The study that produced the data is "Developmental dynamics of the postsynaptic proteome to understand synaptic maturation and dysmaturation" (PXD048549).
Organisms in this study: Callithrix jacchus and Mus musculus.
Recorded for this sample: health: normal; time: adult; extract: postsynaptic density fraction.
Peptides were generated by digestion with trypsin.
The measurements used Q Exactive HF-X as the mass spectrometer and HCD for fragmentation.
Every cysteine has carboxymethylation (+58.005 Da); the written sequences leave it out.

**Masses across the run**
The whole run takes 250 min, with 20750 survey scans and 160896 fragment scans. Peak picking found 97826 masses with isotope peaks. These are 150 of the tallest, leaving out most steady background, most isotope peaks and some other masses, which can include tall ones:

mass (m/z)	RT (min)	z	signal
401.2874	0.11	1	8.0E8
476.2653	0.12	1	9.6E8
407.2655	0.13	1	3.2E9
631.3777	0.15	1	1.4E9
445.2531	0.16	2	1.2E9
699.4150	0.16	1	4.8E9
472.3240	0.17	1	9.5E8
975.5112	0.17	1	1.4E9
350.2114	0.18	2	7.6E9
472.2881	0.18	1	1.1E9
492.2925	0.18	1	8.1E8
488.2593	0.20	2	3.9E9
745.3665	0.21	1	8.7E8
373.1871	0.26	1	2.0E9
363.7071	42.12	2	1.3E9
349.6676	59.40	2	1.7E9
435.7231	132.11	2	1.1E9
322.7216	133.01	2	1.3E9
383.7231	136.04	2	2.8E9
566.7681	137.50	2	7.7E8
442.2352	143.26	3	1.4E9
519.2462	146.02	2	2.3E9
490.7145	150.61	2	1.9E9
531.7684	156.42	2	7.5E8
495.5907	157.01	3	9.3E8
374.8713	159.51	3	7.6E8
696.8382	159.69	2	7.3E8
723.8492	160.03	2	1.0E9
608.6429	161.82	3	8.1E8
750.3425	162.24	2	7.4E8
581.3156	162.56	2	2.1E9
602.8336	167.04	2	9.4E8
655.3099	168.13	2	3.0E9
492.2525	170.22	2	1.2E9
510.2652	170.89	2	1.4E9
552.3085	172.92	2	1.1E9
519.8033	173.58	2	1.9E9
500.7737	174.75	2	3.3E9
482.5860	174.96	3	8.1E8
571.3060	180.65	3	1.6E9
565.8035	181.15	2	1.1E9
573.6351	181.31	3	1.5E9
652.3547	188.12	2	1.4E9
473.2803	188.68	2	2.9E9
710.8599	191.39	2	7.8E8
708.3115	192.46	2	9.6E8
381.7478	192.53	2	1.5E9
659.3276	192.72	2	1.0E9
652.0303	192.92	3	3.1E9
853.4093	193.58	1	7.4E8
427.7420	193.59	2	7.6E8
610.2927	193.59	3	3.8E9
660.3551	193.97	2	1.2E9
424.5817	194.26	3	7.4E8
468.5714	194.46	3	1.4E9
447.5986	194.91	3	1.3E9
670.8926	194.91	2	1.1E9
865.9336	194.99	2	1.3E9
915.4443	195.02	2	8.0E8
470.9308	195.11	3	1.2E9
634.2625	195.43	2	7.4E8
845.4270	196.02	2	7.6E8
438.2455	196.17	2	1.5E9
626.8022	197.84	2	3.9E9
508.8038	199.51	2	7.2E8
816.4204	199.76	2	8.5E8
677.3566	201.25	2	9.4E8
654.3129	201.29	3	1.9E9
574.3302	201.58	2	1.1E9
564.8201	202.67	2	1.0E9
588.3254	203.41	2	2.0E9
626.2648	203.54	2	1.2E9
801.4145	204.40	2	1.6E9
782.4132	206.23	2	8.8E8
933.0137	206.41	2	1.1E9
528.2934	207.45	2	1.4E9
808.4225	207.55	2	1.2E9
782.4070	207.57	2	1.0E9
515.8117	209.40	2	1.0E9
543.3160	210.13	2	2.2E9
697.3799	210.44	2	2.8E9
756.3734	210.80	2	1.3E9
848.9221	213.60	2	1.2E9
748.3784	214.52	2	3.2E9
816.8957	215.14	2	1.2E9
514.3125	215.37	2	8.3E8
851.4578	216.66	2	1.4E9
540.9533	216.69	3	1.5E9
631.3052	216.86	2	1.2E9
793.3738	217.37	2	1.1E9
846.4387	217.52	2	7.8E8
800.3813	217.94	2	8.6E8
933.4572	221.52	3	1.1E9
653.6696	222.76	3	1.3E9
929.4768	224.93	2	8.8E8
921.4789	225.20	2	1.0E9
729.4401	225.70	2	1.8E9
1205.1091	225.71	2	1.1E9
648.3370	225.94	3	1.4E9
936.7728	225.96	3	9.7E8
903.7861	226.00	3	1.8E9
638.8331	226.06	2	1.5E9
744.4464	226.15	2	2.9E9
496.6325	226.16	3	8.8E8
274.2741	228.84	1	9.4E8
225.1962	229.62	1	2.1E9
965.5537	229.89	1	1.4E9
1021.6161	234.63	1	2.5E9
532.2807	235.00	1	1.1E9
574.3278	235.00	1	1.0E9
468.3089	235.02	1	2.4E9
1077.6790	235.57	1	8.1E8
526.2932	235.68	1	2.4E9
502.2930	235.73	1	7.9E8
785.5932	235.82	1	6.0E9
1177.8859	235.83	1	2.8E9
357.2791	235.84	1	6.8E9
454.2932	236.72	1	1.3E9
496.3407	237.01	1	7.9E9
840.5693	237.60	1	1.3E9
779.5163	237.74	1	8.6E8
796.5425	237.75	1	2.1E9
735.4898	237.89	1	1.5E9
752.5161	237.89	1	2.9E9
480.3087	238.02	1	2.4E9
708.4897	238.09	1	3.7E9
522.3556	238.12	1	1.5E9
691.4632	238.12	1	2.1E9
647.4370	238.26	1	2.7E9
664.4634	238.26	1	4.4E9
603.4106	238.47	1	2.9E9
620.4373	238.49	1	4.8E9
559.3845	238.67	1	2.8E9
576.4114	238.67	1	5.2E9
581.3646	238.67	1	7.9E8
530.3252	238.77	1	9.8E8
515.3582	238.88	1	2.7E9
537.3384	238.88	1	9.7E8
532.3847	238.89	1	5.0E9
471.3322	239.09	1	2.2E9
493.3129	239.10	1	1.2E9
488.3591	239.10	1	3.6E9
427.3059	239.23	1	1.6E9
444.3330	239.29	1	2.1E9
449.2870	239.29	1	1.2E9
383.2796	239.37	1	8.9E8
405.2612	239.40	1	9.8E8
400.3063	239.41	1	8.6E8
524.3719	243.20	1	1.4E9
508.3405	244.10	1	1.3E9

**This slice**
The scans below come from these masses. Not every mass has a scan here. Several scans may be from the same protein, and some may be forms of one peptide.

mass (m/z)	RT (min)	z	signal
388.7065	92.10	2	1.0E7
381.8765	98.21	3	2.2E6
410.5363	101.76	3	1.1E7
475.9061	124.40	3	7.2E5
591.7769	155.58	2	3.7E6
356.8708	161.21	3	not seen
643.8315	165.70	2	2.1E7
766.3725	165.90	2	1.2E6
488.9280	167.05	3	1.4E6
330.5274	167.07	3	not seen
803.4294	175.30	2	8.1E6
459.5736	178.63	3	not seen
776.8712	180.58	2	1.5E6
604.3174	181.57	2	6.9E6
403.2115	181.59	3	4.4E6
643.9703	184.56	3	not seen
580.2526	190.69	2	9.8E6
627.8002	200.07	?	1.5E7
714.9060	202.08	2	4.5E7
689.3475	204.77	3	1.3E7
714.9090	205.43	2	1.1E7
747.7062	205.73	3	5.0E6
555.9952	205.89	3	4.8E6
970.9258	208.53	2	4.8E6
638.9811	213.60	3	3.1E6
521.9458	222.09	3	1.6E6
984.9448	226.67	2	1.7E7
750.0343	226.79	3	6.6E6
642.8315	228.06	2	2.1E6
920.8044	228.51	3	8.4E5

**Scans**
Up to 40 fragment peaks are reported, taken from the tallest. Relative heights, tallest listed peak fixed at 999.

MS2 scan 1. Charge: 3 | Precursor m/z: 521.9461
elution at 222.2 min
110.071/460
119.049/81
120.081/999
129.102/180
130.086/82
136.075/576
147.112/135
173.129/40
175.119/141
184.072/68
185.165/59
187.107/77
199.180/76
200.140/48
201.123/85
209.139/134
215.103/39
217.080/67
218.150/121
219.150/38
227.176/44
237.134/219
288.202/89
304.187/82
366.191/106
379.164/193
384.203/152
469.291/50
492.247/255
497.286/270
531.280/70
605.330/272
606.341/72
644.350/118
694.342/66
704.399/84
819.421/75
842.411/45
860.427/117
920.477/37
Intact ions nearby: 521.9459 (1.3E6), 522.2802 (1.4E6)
Labelled peaks: 147.112 y1, 218.150 y2, 379.164 y3, 492.247 y4, 605.330 y5, 704.399 y6, 819.421 y7, 920.477 y8, 237.134 b2, 384.203 b3, 497.286 b4, 644.350 b5, 860.427 b7, 129.102 y1-18, 130.086 y1-17, 200.140 y2-18, 201.123 y2-17, 366.191 b3-18, 842.411 b7-18, 209.139 a2, 469.291 a4, 187.107 int. DV-28, 199.180 int. LL-28, 215.103 int. DV, 217.080 int. TD, 227.176 int. LL, 110.071 imm(H), 120.081 imm(F), 219.150 y2 M+1
Proposed sequence: HVFLFTDVLLCAK, 0.99

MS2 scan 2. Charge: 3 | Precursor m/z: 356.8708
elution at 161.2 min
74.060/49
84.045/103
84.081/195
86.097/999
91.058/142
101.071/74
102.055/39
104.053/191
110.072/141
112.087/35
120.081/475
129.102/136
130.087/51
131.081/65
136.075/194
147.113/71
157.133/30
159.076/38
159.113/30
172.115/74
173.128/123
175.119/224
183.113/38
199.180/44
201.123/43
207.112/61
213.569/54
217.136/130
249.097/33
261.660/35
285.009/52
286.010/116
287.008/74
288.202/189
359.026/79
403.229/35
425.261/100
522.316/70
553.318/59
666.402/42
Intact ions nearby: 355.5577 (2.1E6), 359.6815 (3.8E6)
Labelled peaks: 175.119 y1, 288.202 y2, 425.261 y3, 553.318 y4, 666.402 y5, 217.136 a2, 131.081 int. SA-28, 159.076 int. SA, 173.128 int. LS-28, 183.113 int. LS-18, 201.123 int. LS, 84.045 imm(Q-17), 86.097 imm(L/I), 101.071 imm(Q), 104.053 imm(M), 110.072 imm(H), 112.087 imm(R-17)
Proposed sequence: MLSALQHLR, 0.99

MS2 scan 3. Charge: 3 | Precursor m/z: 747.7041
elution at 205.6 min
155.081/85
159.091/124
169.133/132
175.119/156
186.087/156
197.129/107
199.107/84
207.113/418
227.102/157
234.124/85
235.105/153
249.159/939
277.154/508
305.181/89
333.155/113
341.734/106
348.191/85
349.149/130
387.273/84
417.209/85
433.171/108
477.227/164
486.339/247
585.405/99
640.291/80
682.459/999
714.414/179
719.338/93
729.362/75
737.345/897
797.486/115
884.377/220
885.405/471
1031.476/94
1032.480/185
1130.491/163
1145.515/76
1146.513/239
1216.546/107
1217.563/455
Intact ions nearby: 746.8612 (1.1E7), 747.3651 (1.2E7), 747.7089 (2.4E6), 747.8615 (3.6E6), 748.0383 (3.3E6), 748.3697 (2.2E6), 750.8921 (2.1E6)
Labelled peaks: 175.119 y1, 387.273 y3, 486.339 y4, 585.405 y5, 682.459 y6, 341.734 y6^2, 797.486 y7, 235.105 b2, 1130.491 b10, 207.113 a2, 159.091 imm(W)
Proposed sequence: AYGWLHEDTGPESDPVVIVR picked at isotope +1, 0.90

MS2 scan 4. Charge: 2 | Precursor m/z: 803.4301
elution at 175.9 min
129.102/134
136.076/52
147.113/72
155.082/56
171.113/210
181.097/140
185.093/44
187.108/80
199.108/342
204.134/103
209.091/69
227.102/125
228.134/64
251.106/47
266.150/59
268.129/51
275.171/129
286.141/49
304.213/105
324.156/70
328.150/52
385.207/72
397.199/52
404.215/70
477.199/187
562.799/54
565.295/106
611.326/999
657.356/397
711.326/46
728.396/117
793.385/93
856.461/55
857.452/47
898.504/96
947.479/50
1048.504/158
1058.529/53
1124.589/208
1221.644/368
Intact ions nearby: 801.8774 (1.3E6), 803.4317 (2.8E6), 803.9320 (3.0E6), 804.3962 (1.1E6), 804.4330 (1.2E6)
Labelled peaks: 147.113 y1, 204.134 y2, 275.171 y3, 404.215 y4, 657.356 y7, 728.396 y8, 898.504 y10, 1124.589 y12, 562.799 y12^2, 1221.644 y13, 611.326 y13^2, 187.108 b2, 385.207 b4, 129.102 y1-18, 266.150 b3-18, 155.082 int. PG, 171.113 int. GL, 181.097 int. PT-18, 185.093 int. SP, 199.108 int. PT, 209.091 int. PE-18, 227.102 int. PE, 268.129 int. SPT-18, 286.141 int. SPT, 324.156 int. PPE, 565.295 int. PPEGLA
Proposed sequence: VSPTPPEGLAPGVEAGK, 0.99

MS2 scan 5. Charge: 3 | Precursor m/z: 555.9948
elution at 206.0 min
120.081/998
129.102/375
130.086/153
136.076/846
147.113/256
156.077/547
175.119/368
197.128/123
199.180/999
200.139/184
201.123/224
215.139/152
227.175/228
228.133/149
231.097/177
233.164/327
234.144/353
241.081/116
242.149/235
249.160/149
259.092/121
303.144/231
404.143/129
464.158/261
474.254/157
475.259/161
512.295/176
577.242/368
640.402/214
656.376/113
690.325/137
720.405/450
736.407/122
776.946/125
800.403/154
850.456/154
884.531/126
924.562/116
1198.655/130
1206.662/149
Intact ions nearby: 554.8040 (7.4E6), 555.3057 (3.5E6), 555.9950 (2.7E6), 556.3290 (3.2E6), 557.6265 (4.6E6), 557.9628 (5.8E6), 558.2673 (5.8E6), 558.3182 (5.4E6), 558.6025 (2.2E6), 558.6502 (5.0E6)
Labelled peaks: 147.113 y1, 234.144 y2, 640.402 y6, 924.562 y8, 1198.655 y10, 656.376 y11^2, 720.405 y13^2, 776.946 y14^2, 227.175 b2, 129.102 y1-18, 130.086 y1-17, 215.139 y4-17^2, 199.180 a2, 242.149 int. LGA
Proposed sequence: LLGALCLQRPPLVSK, 0.99

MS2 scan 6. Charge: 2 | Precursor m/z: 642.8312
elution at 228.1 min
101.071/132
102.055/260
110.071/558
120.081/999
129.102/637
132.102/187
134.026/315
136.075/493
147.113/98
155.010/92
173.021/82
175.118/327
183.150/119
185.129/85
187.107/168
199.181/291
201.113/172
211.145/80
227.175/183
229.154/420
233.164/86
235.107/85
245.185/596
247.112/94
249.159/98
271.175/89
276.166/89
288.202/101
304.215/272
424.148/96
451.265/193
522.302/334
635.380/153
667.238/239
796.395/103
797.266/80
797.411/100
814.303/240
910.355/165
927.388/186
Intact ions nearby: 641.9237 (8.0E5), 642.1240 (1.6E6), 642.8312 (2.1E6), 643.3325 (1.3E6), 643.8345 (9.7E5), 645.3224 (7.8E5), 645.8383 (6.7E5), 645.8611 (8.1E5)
Labelled peaks: 132.102 y1, 245.185 y2, 424.148 b3, 667.238 b5, 814.303 b6, 927.388 b7, 227.175 y2-18, 910.355 b7-17, 102.055 imm(E), 120.081 imm(F)
Proposed sequence: M[Oxidation]FENEFLLLL, 0.99

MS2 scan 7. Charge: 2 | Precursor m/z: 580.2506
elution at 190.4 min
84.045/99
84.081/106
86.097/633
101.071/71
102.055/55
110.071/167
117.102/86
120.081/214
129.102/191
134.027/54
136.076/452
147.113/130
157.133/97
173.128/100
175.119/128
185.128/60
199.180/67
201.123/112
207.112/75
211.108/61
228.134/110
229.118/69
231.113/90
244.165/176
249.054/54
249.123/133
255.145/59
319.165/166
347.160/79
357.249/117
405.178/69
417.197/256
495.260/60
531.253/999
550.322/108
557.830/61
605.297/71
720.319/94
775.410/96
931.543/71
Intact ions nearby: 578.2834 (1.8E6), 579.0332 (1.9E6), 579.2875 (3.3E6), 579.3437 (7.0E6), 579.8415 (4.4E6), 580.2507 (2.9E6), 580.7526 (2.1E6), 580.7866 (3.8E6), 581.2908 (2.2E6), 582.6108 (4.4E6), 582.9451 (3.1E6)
Labelled peaks: 147.113 y1, 244.165 y2, 405.178 y3, 605.297 y5, 720.319 y6, 129.102 y1-18, 102.055 a1, 249.123 a2, 84.045 imm(E-18), 84.081 imm(K-17), 86.097 imm(L/I), 120.081 imm(F), 136.076 imm(Y)
Proposed sequence: EFYDSLCPK, 0.99

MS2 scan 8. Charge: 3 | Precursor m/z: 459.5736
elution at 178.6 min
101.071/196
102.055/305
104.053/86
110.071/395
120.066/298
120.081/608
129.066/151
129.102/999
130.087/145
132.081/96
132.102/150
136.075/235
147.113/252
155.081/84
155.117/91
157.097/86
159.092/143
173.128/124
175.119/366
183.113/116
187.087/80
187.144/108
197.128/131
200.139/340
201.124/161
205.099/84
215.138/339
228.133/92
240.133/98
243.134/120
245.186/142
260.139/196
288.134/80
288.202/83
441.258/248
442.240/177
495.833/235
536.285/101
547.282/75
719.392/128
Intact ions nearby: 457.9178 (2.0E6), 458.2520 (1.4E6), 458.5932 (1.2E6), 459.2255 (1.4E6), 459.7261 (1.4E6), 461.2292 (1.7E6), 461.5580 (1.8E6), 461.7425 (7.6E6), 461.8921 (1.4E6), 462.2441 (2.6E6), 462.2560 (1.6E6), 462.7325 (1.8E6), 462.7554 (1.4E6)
Labelled peaks: 147.113 y1, 719.392 y6, 288.134 b2, 129.102 y1-18, 130.087 y1-17, 536.285 y9-18^2, 260.139 a2, 101.071 imm(Q), 102.055 imm(E), 159.092 imm(W)
Proposed sequence: TWQEISDEIKK, 0.90

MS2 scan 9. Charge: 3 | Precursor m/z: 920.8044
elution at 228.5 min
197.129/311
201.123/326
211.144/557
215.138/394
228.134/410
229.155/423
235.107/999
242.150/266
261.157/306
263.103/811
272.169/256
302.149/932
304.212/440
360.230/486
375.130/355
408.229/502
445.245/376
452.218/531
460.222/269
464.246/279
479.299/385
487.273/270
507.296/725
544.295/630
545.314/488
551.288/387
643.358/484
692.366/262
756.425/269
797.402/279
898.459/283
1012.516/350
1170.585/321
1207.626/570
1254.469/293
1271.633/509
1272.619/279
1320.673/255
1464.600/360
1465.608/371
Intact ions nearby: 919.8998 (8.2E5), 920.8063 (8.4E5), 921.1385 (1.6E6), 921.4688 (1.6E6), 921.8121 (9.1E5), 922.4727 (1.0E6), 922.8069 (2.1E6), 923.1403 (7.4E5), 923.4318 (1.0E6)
Labelled peaks: 452.218 y4, 551.288 y5, 1012.516 y9, 1170.585 y11, 1271.633 y12, 375.130 b3
Proposed sequence: VCNILTTLQNAFITSANTFVVGM[Oxidation]TK, 0.90

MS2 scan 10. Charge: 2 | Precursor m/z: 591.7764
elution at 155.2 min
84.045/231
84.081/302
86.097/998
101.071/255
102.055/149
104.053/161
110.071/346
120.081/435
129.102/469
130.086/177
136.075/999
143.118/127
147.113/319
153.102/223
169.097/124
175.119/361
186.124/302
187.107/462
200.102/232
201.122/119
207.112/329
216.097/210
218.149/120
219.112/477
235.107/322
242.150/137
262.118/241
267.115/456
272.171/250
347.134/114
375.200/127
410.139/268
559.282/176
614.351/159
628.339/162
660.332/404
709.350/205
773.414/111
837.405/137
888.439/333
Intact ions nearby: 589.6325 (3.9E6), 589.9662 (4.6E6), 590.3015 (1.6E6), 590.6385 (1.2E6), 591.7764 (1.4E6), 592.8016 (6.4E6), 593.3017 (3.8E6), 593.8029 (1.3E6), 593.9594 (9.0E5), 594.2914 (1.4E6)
Labelled peaks: 175.119 y1, 272.171 y2, 559.282 y5, 660.332 y6, 773.414 y7, 888.439 y8, 410.139 b3, 267.115 a2, 84.045 imm(E-18), 86.097 imm(L/I), 102.055 imm(E), 104.053 imm(M), 136.075 imm(Y)
Proposed sequence: YMDITGTEPR, 0.99

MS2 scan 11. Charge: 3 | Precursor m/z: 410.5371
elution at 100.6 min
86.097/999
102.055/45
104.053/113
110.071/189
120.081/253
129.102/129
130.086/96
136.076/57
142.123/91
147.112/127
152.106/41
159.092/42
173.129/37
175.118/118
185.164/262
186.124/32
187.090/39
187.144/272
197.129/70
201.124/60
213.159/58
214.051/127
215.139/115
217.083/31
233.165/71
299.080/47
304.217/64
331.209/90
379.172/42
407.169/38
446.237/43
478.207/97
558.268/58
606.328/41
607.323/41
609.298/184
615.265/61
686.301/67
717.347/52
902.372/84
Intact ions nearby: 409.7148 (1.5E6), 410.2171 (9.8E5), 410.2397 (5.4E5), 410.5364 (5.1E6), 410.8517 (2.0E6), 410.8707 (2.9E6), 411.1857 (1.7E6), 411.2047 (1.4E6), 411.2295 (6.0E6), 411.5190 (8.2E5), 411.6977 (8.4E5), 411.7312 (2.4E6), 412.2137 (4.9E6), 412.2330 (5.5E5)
Labelled peaks: 175.118 y1, 407.169 y3, 478.207 y4, 615.265 y5, 686.301 y6, 902.372 y8, 215.139 b2, 197.129 b2-18, 187.144 a2, 173.129 int. LS-28, 201.124 int. LS, 217.083 int. SE, 86.097 imm(L/I), 102.055 imm(E), 110.071 imm(H)
Proposed sequence: LTLSEAHAACR, 0.99

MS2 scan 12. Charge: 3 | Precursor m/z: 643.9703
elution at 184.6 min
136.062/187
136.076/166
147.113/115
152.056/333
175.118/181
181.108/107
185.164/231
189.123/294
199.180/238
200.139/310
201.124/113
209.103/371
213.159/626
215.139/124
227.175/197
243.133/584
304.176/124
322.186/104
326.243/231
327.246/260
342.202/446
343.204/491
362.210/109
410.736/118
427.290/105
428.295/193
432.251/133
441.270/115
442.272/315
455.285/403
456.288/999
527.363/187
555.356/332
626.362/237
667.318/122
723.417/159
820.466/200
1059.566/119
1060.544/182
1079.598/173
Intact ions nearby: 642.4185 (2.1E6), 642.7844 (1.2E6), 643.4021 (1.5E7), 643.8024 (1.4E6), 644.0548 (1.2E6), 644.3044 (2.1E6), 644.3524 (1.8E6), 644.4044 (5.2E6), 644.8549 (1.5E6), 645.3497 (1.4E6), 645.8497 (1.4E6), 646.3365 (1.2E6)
Labelled peaks: 147.113 y1, 667.318 y5, 136.076 imm(Y)
Proposed sequence: TKPGDDEM[Oxidation]LFIYGHYK, 0.60 or another sequence or form, 0.40

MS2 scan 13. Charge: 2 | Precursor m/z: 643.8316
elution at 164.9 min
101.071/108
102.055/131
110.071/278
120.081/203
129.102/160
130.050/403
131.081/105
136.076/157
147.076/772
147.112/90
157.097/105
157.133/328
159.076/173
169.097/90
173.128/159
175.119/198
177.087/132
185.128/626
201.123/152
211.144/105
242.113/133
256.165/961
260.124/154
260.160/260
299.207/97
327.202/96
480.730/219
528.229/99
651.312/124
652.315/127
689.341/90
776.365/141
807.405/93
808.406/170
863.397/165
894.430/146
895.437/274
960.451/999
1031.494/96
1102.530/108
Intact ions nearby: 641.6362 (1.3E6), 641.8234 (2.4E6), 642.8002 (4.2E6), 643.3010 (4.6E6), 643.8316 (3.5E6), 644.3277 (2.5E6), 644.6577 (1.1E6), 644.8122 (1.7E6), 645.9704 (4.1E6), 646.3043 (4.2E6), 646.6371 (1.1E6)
Labelled peaks: 175.119 y1, 689.341 y6, 776.365 y7, 863.397 y8, 960.451 y9, 480.730 y9^2, 1031.494 y10, 1102.530 y11, 185.128 b2, 256.165 b3, 327.202 b4, 157.133 a2, 299.207 a4, 169.097 int. AP, 242.113 int. GSP
Proposed sequence: ALAAPSSSGSPWR, 0.99

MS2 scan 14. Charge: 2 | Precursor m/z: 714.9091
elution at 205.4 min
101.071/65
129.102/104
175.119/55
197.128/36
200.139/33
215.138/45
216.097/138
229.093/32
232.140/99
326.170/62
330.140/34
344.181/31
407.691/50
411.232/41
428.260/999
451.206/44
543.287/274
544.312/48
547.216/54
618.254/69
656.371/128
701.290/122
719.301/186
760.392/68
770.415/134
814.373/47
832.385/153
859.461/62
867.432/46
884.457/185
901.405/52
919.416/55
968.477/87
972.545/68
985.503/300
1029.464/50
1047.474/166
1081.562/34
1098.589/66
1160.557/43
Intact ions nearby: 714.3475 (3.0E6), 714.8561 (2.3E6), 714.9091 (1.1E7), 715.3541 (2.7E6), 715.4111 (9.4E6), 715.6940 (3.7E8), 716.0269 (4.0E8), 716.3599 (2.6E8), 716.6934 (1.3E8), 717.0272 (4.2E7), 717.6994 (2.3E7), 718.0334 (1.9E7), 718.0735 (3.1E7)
Labelled peaks: 175.119 y1, 760.392 y7, 859.461 y8, 972.545 y9, 344.181 b3, 326.170 b3-18, 101.071 imm(Q)
Proposed sequence: ETLILVTN[Deamidated]GLQAR, 0.85 or another sequence or form, 0.15

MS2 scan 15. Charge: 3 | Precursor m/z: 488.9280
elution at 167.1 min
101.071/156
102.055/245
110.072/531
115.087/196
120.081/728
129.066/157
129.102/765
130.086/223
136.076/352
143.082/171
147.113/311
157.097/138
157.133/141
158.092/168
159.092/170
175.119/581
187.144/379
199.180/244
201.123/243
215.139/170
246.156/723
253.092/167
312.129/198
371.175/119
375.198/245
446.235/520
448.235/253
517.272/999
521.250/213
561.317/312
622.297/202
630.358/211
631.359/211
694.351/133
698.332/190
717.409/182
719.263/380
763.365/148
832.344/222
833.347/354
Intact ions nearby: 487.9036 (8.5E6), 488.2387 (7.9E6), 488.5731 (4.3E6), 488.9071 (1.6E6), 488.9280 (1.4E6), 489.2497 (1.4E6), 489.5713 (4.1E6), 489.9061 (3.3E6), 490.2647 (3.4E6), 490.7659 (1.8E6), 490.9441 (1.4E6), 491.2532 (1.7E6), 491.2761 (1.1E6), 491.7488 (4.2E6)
Labelled peaks: 147.113 y1, 521.250 y5, 631.359 b6, 129.102 y1-18, 130.086 y1-17, 201.123 y2-17, 102.055 imm(E), 110.072 imm(H)
Proposed sequence: HSVPLPAELSSEAK, 0.60 or another sequence or form, 0.40
Apparently also in the isolation window: SSHYDELLAAEAR, 3+, precursor 487.90. Ions: 175.119 y1, 246.156 y2, 312.129 b3, 375.198 y3, 446.235 y4, 517.272 y5, 630.358 y6, 719.263 b6, 832.344 b7

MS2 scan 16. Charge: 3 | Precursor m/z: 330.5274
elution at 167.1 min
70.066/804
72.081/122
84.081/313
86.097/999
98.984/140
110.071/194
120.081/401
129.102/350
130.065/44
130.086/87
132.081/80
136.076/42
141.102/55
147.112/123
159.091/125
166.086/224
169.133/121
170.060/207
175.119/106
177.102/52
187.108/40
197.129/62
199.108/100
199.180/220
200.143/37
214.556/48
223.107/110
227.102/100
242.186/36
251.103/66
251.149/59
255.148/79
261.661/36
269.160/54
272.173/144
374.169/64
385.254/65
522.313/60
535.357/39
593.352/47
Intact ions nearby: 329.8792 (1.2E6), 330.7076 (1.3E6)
Labelled peaks: 175.119 y1, 272.173 y2, 385.254 y3, 522.313 y4, 261.661 y4^2, 593.352 y5, 255.148 y2-17, 251.149 int. HL, 70.066 imm(P), 86.097 imm(L/I), 110.071 imm(H), 159.091 imm(W)
Proposed sequence: WLPAHLPR, 0.90

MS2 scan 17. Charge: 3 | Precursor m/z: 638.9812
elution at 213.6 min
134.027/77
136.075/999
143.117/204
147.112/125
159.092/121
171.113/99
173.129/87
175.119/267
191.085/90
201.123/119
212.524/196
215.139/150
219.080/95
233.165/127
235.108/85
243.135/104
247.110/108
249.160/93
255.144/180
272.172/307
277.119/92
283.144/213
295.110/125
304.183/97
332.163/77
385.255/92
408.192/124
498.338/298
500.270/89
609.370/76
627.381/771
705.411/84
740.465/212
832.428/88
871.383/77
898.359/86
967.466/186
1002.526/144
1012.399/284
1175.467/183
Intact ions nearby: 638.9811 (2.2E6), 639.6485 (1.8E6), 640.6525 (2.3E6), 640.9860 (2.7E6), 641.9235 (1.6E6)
Labelled peaks: 175.119 y1, 272.172 y2, 385.255 y3, 498.338 y4, 627.381 y5, 740.465 y6, 898.359 b7, 1012.399 b8, 1175.467 b9, 255.144 y2-17, 609.370 y5-18, 134.027 a1, 247.110 a2, 215.139 int. IE-28, 243.135 int. IE, 136.075 imm(Y)
Proposed sequence: CLIHEEDNYIELIPR, 0.99

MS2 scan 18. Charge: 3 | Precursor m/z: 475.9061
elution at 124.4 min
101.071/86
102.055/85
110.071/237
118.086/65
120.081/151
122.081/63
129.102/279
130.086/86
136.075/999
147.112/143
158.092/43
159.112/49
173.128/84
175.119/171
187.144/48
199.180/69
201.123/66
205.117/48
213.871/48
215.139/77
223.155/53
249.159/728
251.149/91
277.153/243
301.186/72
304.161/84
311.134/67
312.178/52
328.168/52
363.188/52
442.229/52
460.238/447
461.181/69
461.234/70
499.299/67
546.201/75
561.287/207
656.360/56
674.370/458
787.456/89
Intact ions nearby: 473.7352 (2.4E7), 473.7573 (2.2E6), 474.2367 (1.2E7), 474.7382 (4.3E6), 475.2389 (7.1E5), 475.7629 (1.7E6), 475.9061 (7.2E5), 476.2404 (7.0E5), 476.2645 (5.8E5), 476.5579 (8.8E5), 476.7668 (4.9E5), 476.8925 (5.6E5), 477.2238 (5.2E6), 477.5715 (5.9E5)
Labelled peaks: 147.112 y1, 301.186 y3, 251.149 b2, 129.102 y1-18, 130.086 y1-17, 223.155 a2, 102.055 imm(E), 110.071 imm(H)
Proposed sequence: HLLLECDKDGPK, 0.90

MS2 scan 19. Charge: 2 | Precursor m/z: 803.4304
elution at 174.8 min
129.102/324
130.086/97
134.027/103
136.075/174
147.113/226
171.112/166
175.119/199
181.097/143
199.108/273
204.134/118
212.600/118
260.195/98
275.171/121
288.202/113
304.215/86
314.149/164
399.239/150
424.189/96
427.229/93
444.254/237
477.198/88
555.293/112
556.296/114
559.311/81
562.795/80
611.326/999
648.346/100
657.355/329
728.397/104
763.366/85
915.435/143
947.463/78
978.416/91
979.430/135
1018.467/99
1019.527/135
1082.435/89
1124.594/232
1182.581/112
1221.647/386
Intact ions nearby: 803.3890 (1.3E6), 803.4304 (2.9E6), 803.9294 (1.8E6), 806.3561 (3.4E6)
The same precursor as scan 4. The peaks in common include scan 4's y2, y3, y7, y8, y12, y12^2, y13 and y13^2.
Labelled peaks: 147.113 y1, 204.134 y2, 275.171 y3, 657.355 y7, 728.397 y8, 1124.594 y12, 562.795 y12^2, 1221.647 y13, 611.326 y13^2, 129.102 y1-18, 130.086 y1-17, 171.112 int. GL, 181.097 int. PT-18, 199.108 int. PT
Proposed sequence: VSPTPPEGLAPGVEAGK, 0.90

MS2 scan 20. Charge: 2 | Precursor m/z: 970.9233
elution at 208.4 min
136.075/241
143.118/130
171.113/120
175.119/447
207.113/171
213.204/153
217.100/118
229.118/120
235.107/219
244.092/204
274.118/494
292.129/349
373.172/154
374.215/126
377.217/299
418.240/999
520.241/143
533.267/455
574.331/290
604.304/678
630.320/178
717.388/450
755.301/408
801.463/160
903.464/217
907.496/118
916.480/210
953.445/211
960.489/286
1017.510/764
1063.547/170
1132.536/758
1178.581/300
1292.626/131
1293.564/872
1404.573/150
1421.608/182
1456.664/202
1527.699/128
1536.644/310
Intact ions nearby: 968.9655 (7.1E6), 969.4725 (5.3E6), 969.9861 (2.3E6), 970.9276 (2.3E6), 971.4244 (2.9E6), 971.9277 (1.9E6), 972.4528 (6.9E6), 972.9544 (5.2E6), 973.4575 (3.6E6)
Labelled peaks: 175.119 y1, 418.240 y4, 533.267 y5, 604.304 y6, 717.388 y7, 903.464 y8, 960.489 y9, 1017.510 y10, 1132.536 y11, 1421.608 y13, 1536.644 y14, 235.107 b2, 292.129 b3, 520.241 b5, 1404.573 y13-17, 217.100 b2-18, 274.118 b3-18, 207.113 a2, 143.118 int. GL-28, 171.113 int. GL, 229.118 int. LD, 244.092 int. DQ, 373.172 int. SGLD
Proposed sequence: FSGLDQCDGGWLADGSVR, 0.99

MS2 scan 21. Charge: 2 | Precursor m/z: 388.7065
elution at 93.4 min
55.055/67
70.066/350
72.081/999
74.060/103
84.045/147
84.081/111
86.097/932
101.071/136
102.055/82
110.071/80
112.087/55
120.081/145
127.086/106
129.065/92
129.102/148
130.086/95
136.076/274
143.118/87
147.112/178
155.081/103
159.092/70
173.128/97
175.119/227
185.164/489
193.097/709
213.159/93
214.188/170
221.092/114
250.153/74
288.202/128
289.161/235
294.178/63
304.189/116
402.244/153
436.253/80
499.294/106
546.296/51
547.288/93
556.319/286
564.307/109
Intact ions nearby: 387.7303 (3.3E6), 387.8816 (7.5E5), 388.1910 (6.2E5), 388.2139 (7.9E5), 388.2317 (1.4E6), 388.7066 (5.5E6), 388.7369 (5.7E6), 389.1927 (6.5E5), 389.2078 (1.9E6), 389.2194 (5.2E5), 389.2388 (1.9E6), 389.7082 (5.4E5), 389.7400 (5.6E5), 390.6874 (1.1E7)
Labelled peaks: 175.119 y1, 289.161 y3, 402.244 y4, 499.294 y5, 250.153 y5^2, 556.319 y6, 221.092 b2, 193.097 a2, 127.086 int. GP-28, 155.081 int. GP, 70.066 imm(P), 86.097 imm(L/I), 112.087 imm(R-17), 136.076 imm(Y)
Proposed sequence: GYGPLGGR, 0.99

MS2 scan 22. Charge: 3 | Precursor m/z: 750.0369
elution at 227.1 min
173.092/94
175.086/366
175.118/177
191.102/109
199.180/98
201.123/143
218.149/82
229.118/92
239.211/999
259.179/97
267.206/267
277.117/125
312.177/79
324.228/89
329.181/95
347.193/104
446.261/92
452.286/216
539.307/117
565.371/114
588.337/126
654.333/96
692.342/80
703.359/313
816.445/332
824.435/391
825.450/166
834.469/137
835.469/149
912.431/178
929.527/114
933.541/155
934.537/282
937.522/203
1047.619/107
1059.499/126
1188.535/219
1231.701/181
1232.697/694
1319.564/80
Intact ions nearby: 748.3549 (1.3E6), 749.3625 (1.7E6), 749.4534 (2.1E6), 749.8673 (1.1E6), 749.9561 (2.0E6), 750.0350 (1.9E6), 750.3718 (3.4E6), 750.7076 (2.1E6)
Labelled peaks: 218.149 y2, 347.193 y3, 446.261 y4, 588.337 y6, 703.359 y7, 816.445 y8, 929.527 y9, 912.431 b9, 1059.499 b10, 1188.535 b11, 201.123 y2-17, 329.181 y3-18
Proposed sequence: IPGEVEASEFEMILDAAVEAK, 0.99

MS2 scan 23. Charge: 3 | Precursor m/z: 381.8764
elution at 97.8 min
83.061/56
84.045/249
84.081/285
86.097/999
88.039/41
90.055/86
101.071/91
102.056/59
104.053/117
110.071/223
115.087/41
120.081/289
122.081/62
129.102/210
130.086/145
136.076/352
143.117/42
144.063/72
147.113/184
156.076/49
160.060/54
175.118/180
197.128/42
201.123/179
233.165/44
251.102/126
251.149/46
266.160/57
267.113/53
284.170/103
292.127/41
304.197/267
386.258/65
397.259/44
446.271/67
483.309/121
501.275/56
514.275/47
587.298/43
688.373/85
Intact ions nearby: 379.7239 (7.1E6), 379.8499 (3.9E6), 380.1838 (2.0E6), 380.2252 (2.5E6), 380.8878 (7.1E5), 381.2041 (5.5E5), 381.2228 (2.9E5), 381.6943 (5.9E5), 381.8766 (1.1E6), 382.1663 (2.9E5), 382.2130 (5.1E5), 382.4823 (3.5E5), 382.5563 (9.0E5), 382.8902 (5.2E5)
Labelled peaks: 147.113 y1, 284.170 y2, 397.259 y3, 688.373 y5, 129.102 y1-18, 130.086 y1-17, 266.160 y2-18, 84.045 imm(Q-17), 84.081 imm(K-17), 86.097 imm(L/I), 88.039 imm(D), 101.071 imm(Q), 110.071 imm(H), 136.076 imm(Y)
Proposed sequence: VQDIYQIHK, 0.99

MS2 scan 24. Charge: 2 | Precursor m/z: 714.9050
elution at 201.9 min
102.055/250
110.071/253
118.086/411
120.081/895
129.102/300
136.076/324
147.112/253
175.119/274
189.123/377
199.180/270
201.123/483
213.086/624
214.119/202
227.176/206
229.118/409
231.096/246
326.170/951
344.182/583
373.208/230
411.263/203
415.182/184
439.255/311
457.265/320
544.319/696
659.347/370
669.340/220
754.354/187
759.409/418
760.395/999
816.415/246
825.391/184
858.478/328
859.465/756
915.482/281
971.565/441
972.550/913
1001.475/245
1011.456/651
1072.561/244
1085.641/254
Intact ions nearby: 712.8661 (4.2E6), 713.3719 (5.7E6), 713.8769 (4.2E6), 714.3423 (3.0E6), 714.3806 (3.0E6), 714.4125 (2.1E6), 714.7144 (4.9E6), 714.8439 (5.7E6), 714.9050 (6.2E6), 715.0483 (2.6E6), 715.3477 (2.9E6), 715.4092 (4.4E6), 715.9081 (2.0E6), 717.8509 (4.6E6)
Same precursor as scan 14, but 4 min earlier. Shared peaks include that scan's b3, y1, y7, y8 and y9.
Labelled peaks: 175.119 y1, 544.319 y5, 659.347 y6, 760.395 y7, 859.465 y8, 972.550 y9, 1085.641 y10, 231.096 b2, 344.182 b3, 457.265 b4, 213.086 b2-18, 326.170 b3-18, 439.255 b4-18, 102.055 a1, 199.180 int. LI-28, 201.123 int. VT, 227.176 int. LI
Proposed sequence: ETLILVTN[Deamidated]GLQAR, 0.99

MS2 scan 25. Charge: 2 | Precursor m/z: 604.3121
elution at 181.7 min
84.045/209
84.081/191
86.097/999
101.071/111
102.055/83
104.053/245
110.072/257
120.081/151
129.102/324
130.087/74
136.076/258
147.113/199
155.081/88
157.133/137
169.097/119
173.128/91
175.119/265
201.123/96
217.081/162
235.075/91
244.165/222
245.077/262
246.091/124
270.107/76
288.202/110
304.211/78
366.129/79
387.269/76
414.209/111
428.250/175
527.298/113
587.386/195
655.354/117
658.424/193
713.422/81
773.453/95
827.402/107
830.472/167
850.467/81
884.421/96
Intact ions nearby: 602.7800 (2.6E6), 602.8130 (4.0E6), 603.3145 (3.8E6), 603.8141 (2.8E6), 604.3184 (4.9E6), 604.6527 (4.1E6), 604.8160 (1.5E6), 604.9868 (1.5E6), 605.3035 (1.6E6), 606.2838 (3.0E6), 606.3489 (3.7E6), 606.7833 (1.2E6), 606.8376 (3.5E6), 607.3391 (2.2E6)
Labelled peaks: 147.113 y1, 244.165 y2, 850.467 y7, 245.077 b2, 129.102 y1-18, 130.087 y1-17, 217.081 a2, 366.129 int. SDY, 84.045 imm(E-18), 84.081 imm(K-17), 86.097 imm(L/I), 102.055 imm(E), 136.076 imm(Y)
Proposed sequence: DELSDYLKPK, 0.90

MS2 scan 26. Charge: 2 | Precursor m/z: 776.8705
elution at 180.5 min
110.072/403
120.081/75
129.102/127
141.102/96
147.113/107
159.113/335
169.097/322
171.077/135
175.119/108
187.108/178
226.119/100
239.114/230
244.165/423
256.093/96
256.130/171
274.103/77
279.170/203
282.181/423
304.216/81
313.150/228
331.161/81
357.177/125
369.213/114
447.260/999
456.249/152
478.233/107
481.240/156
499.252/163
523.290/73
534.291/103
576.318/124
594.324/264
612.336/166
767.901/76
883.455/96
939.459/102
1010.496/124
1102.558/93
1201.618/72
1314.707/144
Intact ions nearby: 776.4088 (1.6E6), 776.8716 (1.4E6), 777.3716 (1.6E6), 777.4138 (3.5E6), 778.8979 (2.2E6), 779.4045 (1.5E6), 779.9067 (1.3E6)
Labelled peaks: 147.113 y1, 244.165 y2, 456.249 y4, 187.108 b2, 129.102 y1-18, 169.097 b2-18, 256.130 b3-18, 357.177 b4-18, 159.113 a2, 120.081 imm(F)
Proposed sequence: SVSTSGATQFMPDPK, 0.90

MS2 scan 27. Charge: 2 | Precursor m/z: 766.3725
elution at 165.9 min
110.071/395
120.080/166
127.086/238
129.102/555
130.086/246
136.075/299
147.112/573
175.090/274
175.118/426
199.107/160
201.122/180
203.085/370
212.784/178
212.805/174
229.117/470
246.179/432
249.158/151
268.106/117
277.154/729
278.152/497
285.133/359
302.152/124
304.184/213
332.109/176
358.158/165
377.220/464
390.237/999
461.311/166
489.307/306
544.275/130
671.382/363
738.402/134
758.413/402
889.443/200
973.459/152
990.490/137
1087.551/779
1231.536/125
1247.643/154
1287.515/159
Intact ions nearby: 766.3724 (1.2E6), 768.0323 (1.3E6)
Labelled peaks: 175.118 y1, 671.382 y6, 758.413 y7, 889.443 y8, 990.490 y9, 1087.551 y10, 544.275 y10^2, 229.117 b2, 358.158 b3, 973.459 y9-17, 201.122 a2, 332.109 int. DES
Proposed sequence: IDESPTMSPQLSAR, 0.99

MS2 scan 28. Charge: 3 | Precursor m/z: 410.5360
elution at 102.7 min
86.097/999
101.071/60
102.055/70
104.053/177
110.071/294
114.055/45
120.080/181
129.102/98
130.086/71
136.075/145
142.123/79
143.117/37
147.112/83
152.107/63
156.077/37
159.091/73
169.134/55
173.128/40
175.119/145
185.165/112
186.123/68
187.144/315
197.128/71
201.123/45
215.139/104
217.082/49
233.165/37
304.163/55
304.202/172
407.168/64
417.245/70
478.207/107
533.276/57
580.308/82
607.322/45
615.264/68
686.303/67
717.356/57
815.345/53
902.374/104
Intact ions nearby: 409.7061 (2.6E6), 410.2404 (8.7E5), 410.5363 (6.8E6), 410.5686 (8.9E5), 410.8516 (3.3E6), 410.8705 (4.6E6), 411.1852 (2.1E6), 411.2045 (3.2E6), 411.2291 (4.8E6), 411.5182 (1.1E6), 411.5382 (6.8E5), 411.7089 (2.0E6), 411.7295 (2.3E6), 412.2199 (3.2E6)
The same precursor as scan 11, but 2 min later. Recurring here: that scan's b2, y1, y3, y4, y5, y6 and y8.
Labelled peaks: 175.119 y1, 407.168 y3, 478.207 y4, 615.264 y5, 686.303 y6, 815.345 y7, 902.374 y8, 215.139 b2, 197.128 b2-18, 187.144 a2, 173.128 int. LS-28, 201.123 int. LS, 217.082 int. SE, 86.097 imm(L/I), 102.055 imm(E), 110.071 imm(H)
Proposed sequence: LTLSEAHAACR, 0.99

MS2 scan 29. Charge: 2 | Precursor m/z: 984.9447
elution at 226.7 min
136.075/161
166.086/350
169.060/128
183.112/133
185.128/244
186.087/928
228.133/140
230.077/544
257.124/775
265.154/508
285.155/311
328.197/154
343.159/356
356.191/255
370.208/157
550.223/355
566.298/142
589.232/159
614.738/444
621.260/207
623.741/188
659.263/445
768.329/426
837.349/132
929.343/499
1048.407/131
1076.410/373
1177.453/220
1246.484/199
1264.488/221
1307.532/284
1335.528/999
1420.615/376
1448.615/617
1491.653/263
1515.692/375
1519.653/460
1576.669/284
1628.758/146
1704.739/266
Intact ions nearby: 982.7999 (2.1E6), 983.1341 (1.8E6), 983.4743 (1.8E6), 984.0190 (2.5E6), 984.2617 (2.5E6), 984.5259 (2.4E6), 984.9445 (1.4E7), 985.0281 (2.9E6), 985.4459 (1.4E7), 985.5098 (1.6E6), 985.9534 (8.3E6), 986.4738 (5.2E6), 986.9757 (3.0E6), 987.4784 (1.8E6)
Labelled peaks: 166.086 y1, 265.154 y2, 550.223 b4, 621.260 b5, 768.329 b6, 929.343 b7, 1076.410 b8, 1177.453 b9, 589.232 b9^2, 1264.488 b10, 1335.528 b11, 1448.615 b12, 1519.653 b13, 1576.669 b14, 1704.739 b15, 1246.484 b10-18, 623.741 b10-18^2, 659.263 b11-18^2, 1307.532 a11, 1420.615 a12, 1491.653 a13, 185.128 int. AL, 186.087 int. GQ, 228.133 int. QV, 257.124 int. AGQ, 285.155 int. GQV, 356.191 int. AGQV, 370.208 int. LAGQ, 136.075 imm(Y)
Proposed sequence: DRYDAFCFTSALAGQVF, 0.99

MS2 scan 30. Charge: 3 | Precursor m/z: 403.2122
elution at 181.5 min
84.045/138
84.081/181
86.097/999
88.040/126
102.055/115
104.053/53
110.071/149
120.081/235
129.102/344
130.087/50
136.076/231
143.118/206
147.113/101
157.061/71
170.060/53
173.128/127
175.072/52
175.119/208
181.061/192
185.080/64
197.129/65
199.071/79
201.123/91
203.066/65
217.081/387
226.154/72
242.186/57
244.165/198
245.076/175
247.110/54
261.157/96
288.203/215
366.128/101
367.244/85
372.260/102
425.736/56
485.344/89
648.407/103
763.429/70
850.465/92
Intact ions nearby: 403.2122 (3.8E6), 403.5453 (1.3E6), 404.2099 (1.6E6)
Same neutral mass as scan 25, in a different charge state and at about the same time. Shared peaks include scan 25's b2, y1, y2 and y7.
Labelled peaks: 147.113 y1, 244.165 y2, 372.260 y3, 485.344 y4, 648.407 y5, 763.429 y6, 850.465 y7, 425.736 y7^2, 245.076 b2, 129.102 y1-18, 130.087 y1-17, 226.154 y2-18, 88.040 a1, 217.081 a2, 173.128 int. LS-28, 175.072 int. SD-28, 201.123 int. LS, 203.066 int. SD, 242.186 int. LK, 366.128 int. SDY, 84.045 imm(E-18), 84.081 imm(K-17), 86.097 imm(L/I), 102.055 imm(E), 136.076 imm(Y)
Proposed sequence: DELSDYLKPK, 0.99

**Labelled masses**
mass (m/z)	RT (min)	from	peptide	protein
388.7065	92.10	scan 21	GYGPLGGR	HAPLN2
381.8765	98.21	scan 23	VQDIYQIHK	ABR
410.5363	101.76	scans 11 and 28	LTLSEAHAACR	HAPLN2
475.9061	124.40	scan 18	HLLLECDKDGPK	NWD2
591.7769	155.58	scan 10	YMDITGTEPR	NWD2
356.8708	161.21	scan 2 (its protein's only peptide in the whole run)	MLSALQHLR	FBXL18 (rests on one peptide)
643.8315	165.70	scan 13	ALAAPSSSGSPWR	MRPL46
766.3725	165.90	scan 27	IDESPTMSPQLSAR	ABR
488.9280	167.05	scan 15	HSVPLPAELSSEAK (uncertain)	MICOS complex subunit (A0A8J8YS92), if the peptide is right
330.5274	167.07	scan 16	WLPAHLPR	NWD2
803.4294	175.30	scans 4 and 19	VSPTPPEGLAPGVEAGK	ABR
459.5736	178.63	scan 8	TWQEISDEIKK	NWD2
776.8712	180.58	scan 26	SVSTSGATQFMPDPK	MICOS complex subunit (A0A8J8YS92)
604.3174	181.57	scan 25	DELSDYLKPK	MRPL46
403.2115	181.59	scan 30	DELSDYLKPK	MRPL46
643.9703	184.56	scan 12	TKPGDDEM[Oxidation]LFIYGHYK (uncertain)	DBI, if the peptide is right
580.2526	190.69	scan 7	EFYDSLCPK	ABR
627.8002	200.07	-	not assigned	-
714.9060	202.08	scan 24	ETLILVTN[Deamidated]GLQAR	HAPLN2
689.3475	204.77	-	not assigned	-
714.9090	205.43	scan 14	ETLILVTN[Deamidated]GLQAR	HAPLN2
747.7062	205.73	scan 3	AYGWLHEDTGPESDPVVIVR picked at isotope +1	NWD2
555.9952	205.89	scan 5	LLGALCLQRPPLVSK	MRPL46
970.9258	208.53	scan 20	FSGLDQCDGGWLADGSVR	HAPLN2
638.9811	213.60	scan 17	CLIHEEDNYIELIPR	NWD2
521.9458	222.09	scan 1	HVFLFTDVLLCAK	ABR
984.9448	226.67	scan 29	DRYDAFCFTSALAGQVF	HAPLN2
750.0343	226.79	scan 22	IPGEVEASEFEMILDAAVEAK	NWD2
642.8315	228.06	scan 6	M[Oxidation]FENEFLLLL	ABR
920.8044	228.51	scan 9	VCNILTTLQNAFITSANTFVVGM[Oxidation]TK	NWD2

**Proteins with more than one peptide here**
- Scans 1, 4, 6, 7, 19, 23 and 27: 6 peptides of Active breakpoint cluster region-related protein (ABR, A0A8J8XQG6). These scans cover residues 50-63, 71-87, 143-160, 320-332 and 411-420 of its 860 residues.
- Scans 3, 8, 9, 10, 16, 17, 18 and 22: 8 peptides of NACHT and WD repeat domain-containing protein 2 (NWD2, F7FG23). These scans cover residues 131-151, 199-209, 278-287, 433-452, 530-537, 558-572, 930-941 and 1431-1455 of its 1741 residues.
- Scans 5, 13, 25 and 30: 3 peptides of Large ribosomal subunit protein mL46 (MRPL46, F7GBZ6). These scans cover residues 33-60 and 257-266 of its 278 residues.
- Scans 11, 14, 20, 21, 24, 28 and 29: 5 peptides of Hyaluronan and proteoglycan link protein 2 (HAPLN2, U3BX08). These scans cover residues 81-101, 235-251, 257-267 and 285-302 of its 341 residues.